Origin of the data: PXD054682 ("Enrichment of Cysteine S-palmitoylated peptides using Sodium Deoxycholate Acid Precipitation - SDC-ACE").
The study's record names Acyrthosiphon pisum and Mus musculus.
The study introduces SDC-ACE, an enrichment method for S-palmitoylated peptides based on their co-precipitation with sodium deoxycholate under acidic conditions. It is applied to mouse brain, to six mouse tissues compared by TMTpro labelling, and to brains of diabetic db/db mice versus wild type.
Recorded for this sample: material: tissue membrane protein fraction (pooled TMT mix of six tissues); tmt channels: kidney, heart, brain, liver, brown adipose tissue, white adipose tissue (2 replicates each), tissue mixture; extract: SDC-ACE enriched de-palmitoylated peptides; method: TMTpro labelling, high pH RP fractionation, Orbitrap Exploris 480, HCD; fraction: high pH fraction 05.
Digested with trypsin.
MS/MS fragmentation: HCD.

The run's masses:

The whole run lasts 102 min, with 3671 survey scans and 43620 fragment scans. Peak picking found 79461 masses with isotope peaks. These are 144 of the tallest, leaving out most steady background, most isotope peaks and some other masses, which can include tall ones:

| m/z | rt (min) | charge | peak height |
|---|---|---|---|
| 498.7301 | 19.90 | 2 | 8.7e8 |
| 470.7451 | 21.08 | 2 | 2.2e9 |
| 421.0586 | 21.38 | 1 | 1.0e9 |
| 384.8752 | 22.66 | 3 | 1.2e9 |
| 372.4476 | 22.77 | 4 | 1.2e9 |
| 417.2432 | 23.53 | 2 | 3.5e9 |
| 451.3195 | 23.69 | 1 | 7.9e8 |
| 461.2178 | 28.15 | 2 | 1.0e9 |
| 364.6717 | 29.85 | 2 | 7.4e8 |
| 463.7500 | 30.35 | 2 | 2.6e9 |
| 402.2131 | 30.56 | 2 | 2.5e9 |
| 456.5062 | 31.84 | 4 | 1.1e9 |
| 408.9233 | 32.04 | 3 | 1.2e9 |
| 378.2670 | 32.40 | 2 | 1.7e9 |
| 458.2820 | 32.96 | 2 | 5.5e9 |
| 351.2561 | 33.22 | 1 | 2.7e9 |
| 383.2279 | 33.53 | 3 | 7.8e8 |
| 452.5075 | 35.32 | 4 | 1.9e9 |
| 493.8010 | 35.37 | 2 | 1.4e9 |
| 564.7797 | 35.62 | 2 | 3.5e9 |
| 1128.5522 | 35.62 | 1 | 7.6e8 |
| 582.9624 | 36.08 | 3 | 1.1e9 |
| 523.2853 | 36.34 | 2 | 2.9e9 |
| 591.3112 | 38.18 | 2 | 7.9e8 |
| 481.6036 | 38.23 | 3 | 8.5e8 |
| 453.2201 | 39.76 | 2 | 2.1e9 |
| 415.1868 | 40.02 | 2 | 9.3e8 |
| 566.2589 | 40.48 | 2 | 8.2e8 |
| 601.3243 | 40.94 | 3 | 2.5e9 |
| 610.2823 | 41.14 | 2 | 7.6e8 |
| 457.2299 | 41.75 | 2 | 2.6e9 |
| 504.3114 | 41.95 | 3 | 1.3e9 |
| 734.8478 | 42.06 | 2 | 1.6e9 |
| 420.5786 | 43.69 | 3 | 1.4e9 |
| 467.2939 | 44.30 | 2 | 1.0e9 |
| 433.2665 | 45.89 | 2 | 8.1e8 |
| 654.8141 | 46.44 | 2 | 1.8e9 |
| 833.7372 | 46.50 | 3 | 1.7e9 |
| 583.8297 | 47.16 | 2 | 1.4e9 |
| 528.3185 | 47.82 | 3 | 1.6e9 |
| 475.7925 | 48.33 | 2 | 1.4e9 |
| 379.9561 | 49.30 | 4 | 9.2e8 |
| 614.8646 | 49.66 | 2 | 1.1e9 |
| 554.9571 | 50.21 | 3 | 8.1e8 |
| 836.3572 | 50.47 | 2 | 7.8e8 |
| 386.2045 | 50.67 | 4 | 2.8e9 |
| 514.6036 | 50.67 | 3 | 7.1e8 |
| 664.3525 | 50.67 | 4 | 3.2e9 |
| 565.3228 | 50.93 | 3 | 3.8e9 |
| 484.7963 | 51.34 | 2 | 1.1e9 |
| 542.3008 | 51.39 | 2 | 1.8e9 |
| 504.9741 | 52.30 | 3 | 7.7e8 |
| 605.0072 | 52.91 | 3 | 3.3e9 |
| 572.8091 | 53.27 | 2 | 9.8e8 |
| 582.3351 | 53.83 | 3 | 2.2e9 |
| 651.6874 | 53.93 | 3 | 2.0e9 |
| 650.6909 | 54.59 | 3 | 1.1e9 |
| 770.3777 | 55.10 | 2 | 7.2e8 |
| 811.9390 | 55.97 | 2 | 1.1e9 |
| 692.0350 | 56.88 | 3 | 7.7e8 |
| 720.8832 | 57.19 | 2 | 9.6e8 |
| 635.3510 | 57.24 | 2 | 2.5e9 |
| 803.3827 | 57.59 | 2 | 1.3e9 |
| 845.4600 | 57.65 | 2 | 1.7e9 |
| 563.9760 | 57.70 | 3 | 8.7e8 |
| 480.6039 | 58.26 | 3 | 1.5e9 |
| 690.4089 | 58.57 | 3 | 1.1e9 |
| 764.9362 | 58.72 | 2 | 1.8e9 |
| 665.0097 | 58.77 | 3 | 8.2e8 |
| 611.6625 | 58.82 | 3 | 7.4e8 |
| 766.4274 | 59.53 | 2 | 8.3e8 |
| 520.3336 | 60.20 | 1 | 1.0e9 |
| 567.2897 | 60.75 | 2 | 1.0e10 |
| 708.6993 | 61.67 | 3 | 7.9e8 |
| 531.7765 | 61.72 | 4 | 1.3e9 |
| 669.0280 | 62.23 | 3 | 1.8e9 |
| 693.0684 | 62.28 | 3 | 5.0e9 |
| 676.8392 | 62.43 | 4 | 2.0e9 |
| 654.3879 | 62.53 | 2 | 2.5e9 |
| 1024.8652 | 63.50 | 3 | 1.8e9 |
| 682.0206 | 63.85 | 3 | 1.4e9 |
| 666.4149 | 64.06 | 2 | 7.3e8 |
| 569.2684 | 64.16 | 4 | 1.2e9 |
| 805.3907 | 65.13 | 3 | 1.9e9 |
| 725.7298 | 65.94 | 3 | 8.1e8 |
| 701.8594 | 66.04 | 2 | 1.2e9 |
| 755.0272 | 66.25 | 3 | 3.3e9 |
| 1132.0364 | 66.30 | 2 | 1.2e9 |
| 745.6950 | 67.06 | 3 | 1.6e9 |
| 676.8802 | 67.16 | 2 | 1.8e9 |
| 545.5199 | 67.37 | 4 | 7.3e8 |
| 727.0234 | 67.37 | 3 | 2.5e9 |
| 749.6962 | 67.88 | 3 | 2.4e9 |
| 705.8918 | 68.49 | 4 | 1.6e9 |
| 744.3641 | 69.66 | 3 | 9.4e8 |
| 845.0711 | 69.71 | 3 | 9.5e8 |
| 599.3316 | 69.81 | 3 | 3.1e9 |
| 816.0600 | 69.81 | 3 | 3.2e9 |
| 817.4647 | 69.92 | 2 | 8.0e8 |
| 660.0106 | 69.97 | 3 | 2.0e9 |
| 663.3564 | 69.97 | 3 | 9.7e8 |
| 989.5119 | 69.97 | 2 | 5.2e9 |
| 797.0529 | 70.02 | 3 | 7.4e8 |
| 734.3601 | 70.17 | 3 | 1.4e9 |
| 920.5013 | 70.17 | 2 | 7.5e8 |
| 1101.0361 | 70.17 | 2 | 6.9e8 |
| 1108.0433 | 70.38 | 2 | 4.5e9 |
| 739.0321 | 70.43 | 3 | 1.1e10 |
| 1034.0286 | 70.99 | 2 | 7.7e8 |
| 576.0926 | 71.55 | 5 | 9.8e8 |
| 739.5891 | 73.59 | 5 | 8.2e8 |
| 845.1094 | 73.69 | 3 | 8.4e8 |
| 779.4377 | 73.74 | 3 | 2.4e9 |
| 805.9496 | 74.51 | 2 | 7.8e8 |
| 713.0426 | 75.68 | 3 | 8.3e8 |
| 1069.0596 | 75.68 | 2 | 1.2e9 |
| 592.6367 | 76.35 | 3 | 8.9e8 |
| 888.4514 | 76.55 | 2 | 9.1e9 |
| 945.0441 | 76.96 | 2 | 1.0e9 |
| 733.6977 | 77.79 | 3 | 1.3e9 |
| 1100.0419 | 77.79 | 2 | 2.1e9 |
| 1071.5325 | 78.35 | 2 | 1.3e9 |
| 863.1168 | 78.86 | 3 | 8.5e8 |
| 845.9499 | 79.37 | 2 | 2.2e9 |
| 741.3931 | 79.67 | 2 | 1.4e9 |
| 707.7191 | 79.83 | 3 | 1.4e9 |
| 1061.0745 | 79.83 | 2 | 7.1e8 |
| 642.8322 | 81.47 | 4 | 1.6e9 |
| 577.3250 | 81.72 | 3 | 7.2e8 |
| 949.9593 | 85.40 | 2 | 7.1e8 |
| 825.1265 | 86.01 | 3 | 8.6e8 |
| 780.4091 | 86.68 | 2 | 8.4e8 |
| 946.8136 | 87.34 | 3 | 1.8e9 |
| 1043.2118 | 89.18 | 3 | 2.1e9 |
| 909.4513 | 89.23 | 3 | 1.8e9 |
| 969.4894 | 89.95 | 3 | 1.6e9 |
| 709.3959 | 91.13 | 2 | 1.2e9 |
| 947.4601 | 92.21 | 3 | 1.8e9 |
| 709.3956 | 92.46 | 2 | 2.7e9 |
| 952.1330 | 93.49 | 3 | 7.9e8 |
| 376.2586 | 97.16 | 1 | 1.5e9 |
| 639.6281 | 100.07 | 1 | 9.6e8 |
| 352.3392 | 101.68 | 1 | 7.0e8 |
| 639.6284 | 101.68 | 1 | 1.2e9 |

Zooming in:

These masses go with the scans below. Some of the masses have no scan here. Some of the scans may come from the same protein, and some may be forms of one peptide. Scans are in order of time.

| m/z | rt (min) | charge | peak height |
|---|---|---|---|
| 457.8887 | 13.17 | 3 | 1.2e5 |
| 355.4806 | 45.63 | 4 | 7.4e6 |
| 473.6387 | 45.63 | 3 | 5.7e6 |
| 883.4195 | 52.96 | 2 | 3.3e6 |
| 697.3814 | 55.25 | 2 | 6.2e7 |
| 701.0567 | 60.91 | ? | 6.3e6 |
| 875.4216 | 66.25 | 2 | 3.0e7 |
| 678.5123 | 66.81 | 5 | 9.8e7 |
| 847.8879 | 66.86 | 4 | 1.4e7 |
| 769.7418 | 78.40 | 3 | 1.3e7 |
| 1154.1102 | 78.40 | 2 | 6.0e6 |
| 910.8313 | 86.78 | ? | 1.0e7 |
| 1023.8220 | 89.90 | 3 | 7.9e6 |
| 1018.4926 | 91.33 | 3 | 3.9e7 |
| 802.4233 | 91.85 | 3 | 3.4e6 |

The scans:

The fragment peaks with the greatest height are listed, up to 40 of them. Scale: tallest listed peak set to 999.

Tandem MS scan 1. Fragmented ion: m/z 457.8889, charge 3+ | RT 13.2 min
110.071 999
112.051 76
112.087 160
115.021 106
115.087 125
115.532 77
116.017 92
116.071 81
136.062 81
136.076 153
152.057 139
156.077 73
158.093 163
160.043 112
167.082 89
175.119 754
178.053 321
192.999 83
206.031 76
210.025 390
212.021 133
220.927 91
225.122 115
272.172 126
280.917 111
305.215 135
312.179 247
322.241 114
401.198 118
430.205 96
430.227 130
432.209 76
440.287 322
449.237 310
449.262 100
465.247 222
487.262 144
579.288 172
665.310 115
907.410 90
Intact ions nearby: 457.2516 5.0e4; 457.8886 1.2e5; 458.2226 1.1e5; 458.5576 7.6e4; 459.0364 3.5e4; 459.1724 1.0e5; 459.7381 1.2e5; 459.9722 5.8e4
Peaks accounted for: 110.071: H immonium; 112.087: R-NH3 immonium; 158.093: y1-NH3; 175.119: y1; 225.122: y3 2+; 305.215: cleaved tag; 312.179: y2; 432.209: y3-NH3; 449.237: y3; 465.247: b1; 579.288: b2; 665.310: y5; 907.410: y7
Top candidate: (+304.21)-C(+57.02)NQTDHHR
Chance of being right: 0.90
Could also be: none close
Protein: F-box only protein 31 (Fbxo31, Q3TQF0)

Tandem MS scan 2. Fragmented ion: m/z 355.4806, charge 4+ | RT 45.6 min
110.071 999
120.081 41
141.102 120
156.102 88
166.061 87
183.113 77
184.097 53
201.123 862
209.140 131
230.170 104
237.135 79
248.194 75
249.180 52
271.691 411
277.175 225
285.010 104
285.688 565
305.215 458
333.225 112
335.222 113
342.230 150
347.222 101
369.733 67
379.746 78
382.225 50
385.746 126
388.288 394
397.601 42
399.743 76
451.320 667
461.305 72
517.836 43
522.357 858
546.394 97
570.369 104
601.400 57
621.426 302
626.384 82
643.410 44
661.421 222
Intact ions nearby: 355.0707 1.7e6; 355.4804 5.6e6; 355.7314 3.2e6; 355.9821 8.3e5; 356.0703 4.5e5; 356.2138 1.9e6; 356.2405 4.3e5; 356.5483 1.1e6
Peaks accounted for: 110.071: H immonium; 201.123: a2; 209.140: int HV-CO; 237.135: int HV; 305.215: cleaved tag; 379.746: y4 2+; 397.601: y5 3+; 399.743: b4 2+; 451.320: y1; 522.357: y2; 546.394: int LK(+304.21); 570.369: int K(+304.21)H; 621.426: y3; 643.410: b3-H2O; 661.421: b3
Top candidate: DLK(+304.21)HVAK(+304.21)
Chance of being right: 0.99
Could also be: none close
Protein: T-complex protein 1 subunit alpha (Tcp1, P11983)

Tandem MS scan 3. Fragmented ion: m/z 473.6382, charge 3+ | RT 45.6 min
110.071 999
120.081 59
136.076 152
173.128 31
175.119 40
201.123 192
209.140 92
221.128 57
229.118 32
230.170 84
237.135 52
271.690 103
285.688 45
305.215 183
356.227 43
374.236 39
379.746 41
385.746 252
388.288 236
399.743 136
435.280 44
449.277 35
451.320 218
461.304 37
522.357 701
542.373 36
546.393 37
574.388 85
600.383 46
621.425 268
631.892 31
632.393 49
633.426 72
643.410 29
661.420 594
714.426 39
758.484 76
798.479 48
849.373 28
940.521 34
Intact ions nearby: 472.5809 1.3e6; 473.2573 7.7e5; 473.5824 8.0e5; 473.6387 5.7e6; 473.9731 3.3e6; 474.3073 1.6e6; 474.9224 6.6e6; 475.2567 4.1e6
Same neutral mass as scan 2, in a different charge state and at about the same time. Shared peaks include scan 2's b3, b4 2+, y1, y2, y3 and y4 2+.
Peaks accounted for: 110.071: H immonium; 201.123: a2; 209.140: int HV-CO; 229.118: b2; 237.135: int HV; 305.215: cleaved tag; 379.746: y4 2+; 399.743: b4 2+; 449.277: b5 2+; 451.320: y1; 522.357: y2; 546.393: int LK(+304.21); 621.425: y3; 633.426: a3; 643.410: b3-H2O; 661.420: b3; 758.484: y4; 798.479: b4
Top candidate: DLK(+304.21)HVAK(+304.21)
Chance of being right: 0.98
Could also be: none close
Protein: T-complex protein 1 subunit alpha (Tcp1, P11983)

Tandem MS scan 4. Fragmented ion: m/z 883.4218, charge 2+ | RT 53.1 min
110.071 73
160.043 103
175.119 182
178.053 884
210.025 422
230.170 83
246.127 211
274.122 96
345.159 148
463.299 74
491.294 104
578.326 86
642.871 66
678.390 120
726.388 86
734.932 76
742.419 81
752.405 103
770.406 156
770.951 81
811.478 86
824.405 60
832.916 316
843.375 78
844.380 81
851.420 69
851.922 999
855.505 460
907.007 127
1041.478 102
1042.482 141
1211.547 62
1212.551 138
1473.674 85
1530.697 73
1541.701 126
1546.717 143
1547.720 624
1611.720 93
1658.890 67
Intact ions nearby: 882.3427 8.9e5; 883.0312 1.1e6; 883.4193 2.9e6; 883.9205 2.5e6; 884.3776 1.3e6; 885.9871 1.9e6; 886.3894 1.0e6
Peaks accounted for: 175.119: y1; 463.299: a1; 491.294: b1; 578.326: b2; 843.375: y7; 844.380: y7 isotope; 851.420: precursor-CH4SO 2+; 1041.478: y9; 1211.547: y11-CH4SO
Top candidate: (+304.21)-WSM(+15.99)PTPEC(+57.02)QPGR
Chance of being right: 0.90
Could also be: none close
Protein: Sushi domain-containing protein 2 (Susd2, Q9DBX3)

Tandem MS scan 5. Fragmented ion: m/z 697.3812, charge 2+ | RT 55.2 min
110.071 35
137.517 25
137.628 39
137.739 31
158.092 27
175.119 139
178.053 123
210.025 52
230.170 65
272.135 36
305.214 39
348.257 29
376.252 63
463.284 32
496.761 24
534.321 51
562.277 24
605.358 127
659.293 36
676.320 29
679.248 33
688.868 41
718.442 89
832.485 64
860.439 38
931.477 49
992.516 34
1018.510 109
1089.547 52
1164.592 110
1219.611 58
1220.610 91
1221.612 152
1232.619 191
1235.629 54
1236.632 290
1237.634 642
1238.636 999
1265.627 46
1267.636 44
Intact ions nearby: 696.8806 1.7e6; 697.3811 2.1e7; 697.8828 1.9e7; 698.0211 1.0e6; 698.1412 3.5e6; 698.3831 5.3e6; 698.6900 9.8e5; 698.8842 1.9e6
Peaks accounted for: 158.092: y1-NH3; 175.119: y1; 272.135: y2-NH3; 305.214: cleaved tag; 348.257: a1; 376.252: b1; 463.284: b2; 534.321: b3; 562.277: y4; 605.358: b4; 659.293: y5-NH3; 676.320: y5; 688.868: precursor-NH3 2+; 718.442: b5; 832.485: b6; 860.439: y7; 931.477: y8; 992.516: b7; 1018.510: y9
Top candidate: (+304.21)-ASAALNC(+57.02)LNR
Chance of being right: 0.99
Could also be: none close
Protein: Rapamycin-insensitive companion of mTOR (Rictor, Q6QI06)

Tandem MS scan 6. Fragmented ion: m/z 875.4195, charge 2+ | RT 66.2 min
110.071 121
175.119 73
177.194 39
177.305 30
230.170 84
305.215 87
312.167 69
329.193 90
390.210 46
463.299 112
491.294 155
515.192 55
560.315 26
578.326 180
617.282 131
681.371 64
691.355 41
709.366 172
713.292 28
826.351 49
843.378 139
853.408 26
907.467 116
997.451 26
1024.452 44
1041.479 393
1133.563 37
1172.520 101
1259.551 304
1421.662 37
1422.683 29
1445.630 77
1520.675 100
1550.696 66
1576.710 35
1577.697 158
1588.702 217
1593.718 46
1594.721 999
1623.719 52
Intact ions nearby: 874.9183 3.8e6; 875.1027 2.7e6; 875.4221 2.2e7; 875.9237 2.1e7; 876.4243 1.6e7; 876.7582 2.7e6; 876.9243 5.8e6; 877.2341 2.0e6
Against scan 4, this peptide measures about 16.00 Da lighter. The peaks in common include that scan's b1, b2, y1, y7 and y9.
Peaks accounted for: 175.119: y1; 305.215: cleaved tag; 312.167: y3-NH3; 329.193: y3; 463.299: a1; 491.294: b1; 515.192: int PEC(+57.02)Q; 560.315: b2-H2O; 578.326: b2; 617.282: y5; 681.371: a3; 691.355: b3-H2O; 709.366: b3; 713.292: int PTPEC(+57.02)Q; 826.351: y7-NH3; 843.378: y7; 907.467: b5; 1024.452: y9-NH3; 1041.479: y9; 1133.563: b7; 1172.520: y10; 1259.551: y11; 1421.662: b9
Top candidate: (+304.21)-WSMPTPEC(+57.02)QPGR
Chance of being right: 0.99
Could also be: none close
Protein: Sushi domain-containing protein 2 (Susd2, Q9DBX3)

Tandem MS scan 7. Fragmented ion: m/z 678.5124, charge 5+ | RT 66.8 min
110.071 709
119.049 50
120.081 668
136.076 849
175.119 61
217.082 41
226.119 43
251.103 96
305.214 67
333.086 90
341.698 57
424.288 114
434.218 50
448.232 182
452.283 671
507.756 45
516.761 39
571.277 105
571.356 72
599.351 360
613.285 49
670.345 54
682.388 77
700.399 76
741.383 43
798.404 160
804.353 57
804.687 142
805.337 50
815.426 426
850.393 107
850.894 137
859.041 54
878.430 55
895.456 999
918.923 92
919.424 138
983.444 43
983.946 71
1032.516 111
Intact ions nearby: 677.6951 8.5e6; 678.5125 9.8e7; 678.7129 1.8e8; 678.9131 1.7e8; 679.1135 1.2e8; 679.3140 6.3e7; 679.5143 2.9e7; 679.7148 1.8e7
Peaks accounted for: 110.071: H immonium; 120.081: F immonium; 136.076: Y immonium; 175.119: y1; 217.082: int TD; 226.119: int PGA; 305.214: cleaved tag; 333.086: int GC(+57.02)D; 424.288: a1; 434.218: y3; 448.232: y8 2+; 452.283: b1; 516.761: y9 2+; 571.277: y4; 571.356: a2; 599.351: b2; 670.345: y5; 682.388: b3-H2O; 700.399: b3; 741.383: y6; 798.404: y7; 804.353: y21 3+; 804.687: y21 3+ isotope; 815.426: b4; 850.393: y15 2+; 850.894: y15 2+ isotope; 878.430: y8-NH3; 895.456: y8; 918.923: y16 2+; 919.424: y16 2+ isotope; 983.444: y17 2+; 983.946: y17 2+ isotope; 1032.516: y9
Top candidate: (+304.21)-FFTDYGC(+57.02)DIEHGSVC(+57.02)TYHPGAVHC(+57.02)VR
Chance of being right: 0.99
Could also be: none close
Protein: Sushi domain-containing protein 2 (Susd2, Q9DBX3)

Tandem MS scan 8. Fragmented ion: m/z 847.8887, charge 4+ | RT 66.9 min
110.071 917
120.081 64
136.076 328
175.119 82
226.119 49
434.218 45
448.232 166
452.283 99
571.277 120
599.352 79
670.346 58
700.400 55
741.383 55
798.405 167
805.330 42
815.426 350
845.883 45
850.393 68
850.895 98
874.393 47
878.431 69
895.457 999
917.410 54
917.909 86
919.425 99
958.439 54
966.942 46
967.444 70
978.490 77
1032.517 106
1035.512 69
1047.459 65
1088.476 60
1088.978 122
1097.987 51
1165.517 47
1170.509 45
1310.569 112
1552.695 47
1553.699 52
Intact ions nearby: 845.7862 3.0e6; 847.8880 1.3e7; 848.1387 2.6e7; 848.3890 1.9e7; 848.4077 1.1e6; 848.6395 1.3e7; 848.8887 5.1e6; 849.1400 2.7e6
Same neutral mass as scan 7, in a different charge state and at about the same time. The peaks in common include that scan's y4, y5, y6, y7, y8, y8 2+, y9 and y15 2+.
Peaks accounted for: 110.071: H immonium; 120.081: F immonium; 136.076: Y immonium; 175.119: y1; 226.119: int PGA; 434.218: y3; 448.232: y8 2+; 452.283: b1; 571.277: y4; 599.352: b2; 670.346: y5; 700.400: b3; 741.383: y6; 798.405: y7; 815.426: b4; 850.393: y15 2+; 850.895: y15 2+ isotope; 878.431: y8-NH3; 895.457: y8; 917.410: b13 2+; 917.909: b13 2+ isotope; 966.942: b14 2+; 967.444: b14 2+ isotope; 978.490: b5; 1032.517: y9; 1035.512: b6; 1088.476: b16-H2O 2+; 1088.978: y19-NH3 2+; 1310.569: b8; 1552.695: b10; 1553.699: b10 isotope
Top candidate: (+304.21)-FFTDYGC(+57.02)DIEHGSVC(+57.02)TYHPGAVHC(+57.02)VR
Chance of being right: 0.99
Could also be: none close
Protein: Sushi domain-containing protein 2 (Susd2, Q9DBX3)

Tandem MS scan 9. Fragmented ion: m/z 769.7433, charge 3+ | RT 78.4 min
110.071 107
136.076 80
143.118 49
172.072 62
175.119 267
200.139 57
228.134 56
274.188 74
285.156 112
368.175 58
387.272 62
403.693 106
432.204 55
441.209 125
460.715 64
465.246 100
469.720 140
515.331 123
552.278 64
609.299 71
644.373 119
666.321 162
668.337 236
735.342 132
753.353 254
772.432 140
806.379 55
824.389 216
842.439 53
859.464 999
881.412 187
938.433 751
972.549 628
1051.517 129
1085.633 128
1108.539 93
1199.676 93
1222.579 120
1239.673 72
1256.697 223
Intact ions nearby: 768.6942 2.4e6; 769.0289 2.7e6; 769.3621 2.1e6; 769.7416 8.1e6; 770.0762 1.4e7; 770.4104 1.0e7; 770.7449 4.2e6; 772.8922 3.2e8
Peaks accounted for: 172.072: int GN; 175.119: y1; 200.139: int NL-CO; 228.134: int NL; 274.188: y2; 285.156: int LGN; 387.272: y3; 465.246: b1; 515.331: y4; 552.278: b2; 609.299: b3; 644.373: y5; 666.321: b4; 735.342: b5-H2O; 753.353: b5; 772.432: y6; 806.379: b6-H2O; 824.389: b6; 842.439: y7-NH3; 859.464: y7; 881.412: b7; 938.433: b8; 972.549: y8; 1051.517: b9; 1085.633: y9; 1108.539: b10; 1199.676: y10; 1222.579: b11; 1239.673: y11-NH3; 1256.697: y11
Top candidate: (+304.21)-C(+57.02)SGGSAGGLGNLISQEQLVR
Chance of being right: 0.99
Could also be: none close
Protein: Glycerol-3-phosphate acyltransferase 1, mitochondrial (Gpam, Q61586)

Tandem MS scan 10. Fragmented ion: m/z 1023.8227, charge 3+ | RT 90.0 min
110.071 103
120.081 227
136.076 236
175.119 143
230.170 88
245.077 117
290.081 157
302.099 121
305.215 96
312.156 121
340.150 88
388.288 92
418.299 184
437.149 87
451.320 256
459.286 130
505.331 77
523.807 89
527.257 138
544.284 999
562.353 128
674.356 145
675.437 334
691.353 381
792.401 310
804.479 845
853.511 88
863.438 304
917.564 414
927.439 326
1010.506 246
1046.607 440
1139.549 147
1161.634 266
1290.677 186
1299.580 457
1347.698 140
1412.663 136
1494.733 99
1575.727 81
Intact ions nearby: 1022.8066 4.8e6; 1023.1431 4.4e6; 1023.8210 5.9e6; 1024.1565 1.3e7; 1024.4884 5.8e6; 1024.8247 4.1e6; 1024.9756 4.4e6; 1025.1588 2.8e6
Peaks accounted for: 120.081: F immonium; 136.076: Y immonium; 175.119: y1; 245.077: int ED; 290.081: int C(+57.02)E; 302.099: int DEG; 305.215: cleaved tag; 418.299: b1; 437.149: int C(+57.02)EF; 505.331: b2; 527.257: y5-NH3; 544.284: y5; 562.353: b3; 675.437: b4; 691.353: y6; 792.401: y7; 804.479: b5; 863.438: y8; 917.564: b6; 1010.506: y9; 1046.607: b7; 1139.549: y10; 1161.634: b8; 1290.677: b9; 1299.580: y11; 1347.698: b10; 1412.663: y12; 1494.733: b11; 1575.727: y13
Top candidate: (+304.21)-LSGLELEDEGM(+15.99)YIC(+57.02)EFATFPTGNR
Chance of being right: 0.99
Could also be: none close
Protein: Nectin-1 (Nectin1, Q9JKF6)

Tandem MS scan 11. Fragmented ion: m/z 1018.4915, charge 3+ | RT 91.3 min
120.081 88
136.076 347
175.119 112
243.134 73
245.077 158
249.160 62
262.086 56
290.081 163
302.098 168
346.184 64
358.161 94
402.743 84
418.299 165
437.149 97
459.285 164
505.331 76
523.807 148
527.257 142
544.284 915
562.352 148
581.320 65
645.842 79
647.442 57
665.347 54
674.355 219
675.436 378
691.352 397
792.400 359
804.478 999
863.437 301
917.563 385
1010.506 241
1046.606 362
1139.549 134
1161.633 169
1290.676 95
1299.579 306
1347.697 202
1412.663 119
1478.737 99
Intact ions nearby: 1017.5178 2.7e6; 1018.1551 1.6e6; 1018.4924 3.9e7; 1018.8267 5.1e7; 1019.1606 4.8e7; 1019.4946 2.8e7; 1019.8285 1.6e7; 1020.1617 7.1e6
Relative to scan 10, this peptide measures about 15.99 Da lighter. The peaks in common include scan 10's y5, y6, y7, y8, y9, y10, y11 and y12. Moved by the same mass: that scan's b11 to 1478.737.
Peaks accounted for: 120.081: F immonium; 136.076: Y immonium; 175.119: y1; 243.134: int LE; 245.077: int ED; 262.086: int C(+57.02)E-CO; 290.081: int C(+57.02)E; 302.098: int DEG; 346.184: y3; 358.161: int LED; 418.299: b1; 437.149: int C(+57.02)EF; 505.331: b2; 527.257: y5-NH3; 544.284: y5; 562.352: b3; 647.442: a4; 675.436: b4; 691.352: y6; 792.400: y7; 804.478: b5; 863.437: y8; 917.563: b6; 1010.506: y9; 1046.606: b7; 1139.549: y10; 1161.633: b8; 1290.676: b9; 1299.579: y11; 1347.697: b10; 1412.663: y12; 1478.737: b11
Top candidate: (+304.21)-LSGLELEDEGMYIC(+57.02)EFATFPTGNR
Chance of being right: 0.99
Could also be: none close
Protein: Nectin-1 (Nectin1, Q9JKF6)

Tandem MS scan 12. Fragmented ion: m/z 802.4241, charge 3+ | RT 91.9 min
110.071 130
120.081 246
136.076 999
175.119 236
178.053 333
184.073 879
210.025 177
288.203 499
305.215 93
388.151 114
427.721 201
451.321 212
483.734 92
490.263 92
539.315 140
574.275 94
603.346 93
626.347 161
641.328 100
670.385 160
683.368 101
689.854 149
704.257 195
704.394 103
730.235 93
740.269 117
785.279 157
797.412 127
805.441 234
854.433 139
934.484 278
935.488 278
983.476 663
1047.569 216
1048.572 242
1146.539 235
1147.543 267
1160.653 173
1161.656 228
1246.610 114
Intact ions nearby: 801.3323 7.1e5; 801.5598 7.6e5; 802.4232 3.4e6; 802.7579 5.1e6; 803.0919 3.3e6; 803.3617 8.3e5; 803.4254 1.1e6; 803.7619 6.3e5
Peaks accounted for: 120.081: F immonium; 136.076: Y immonium; 175.119: y1; 288.203: y2; 305.215: cleaved tag; 490.263: y4; 539.315: b2; 603.346: y5; 626.347: b3; 683.368: b4; 704.394: y6; 797.412: b5; 805.441: y7; 854.433: b6; 934.484: y8; 935.488: y8 isotope; 983.476: b7; 1047.569: y9; 1048.572: y9 isotope; 1146.539: b8; 1147.543: b8 isotope; 1160.653: y10; 1161.656: y10 isotope
Top candidate: (+304.21)-SFSGNGEYVLLETTLSDLR
Chance of being right: 0.99
Could also be: none close
Protein: Sushi domain-containing protein 2 (Susd2, Q9DBX3)

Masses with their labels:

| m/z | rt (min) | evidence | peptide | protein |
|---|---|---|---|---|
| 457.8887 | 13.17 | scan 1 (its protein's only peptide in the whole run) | (+304.21)-C(+57.02)NQTDHHR | Fbxo31 (rests on one peptide) |
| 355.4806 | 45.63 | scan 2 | DLK(+304.21)HVAK(+304.21) | Tcp1 |
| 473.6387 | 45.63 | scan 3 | DLK(+304.21)HVAK(+304.21) | Tcp1 |
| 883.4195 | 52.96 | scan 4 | (+304.21)-WSM(+15.99)PTPEC(+57.02)QPGR | Susd2 |
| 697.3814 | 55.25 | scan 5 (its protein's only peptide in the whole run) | (+304.21)-ASAALNC(+57.02)LNR | Rictor (rests on one peptide) |
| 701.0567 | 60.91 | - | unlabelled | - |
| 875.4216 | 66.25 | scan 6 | (+304.21)-WSMPTPEC(+57.02)QPGR | Susd2 |
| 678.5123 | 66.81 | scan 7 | (+304.21)-FFTDYGC(+57.02)DIEHGSVC(+57.02)TYHPGAVHC(+57.02)VR | Susd2 |
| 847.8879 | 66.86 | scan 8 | (+304.21)-FFTDYGC(+57.02)DIEHGSVC(+57.02)TYHPGAVHC(+57.02)VR | Susd2 |
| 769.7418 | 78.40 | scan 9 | (+304.21)-C(+57.02)SGGSAGGLGNLISQEQLVR | Gpam |
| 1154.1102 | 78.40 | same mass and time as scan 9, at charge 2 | (+304.21)-C(+57.02)SGGSAGGLGNLISQEQLVR | Gpam |
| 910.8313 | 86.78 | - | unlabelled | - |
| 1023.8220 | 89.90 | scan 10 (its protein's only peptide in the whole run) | (+304.21)-LSGLELEDEGM(+15.99)YIC(+57.02)EFATFPTGNR | Nectin1 (rests on one peptide) |
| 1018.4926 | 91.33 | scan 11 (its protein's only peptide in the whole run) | (+304.21)-LSGLELEDEGMYIC(+57.02)EFATFPTGNR | Nectin1 (rests on one peptide) |
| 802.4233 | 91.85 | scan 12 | (+304.21)-SFSGNGEYVLLETTLSDLR | Susd2 |

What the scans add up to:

- Scans 4, 6, 7, 8 and 12: 3 peptides of Sushi domain-containing protein 2 (Susd2, Q9DBX3). These scans cover residues 324-349, 461-479 and 768-779 of its 820 residues.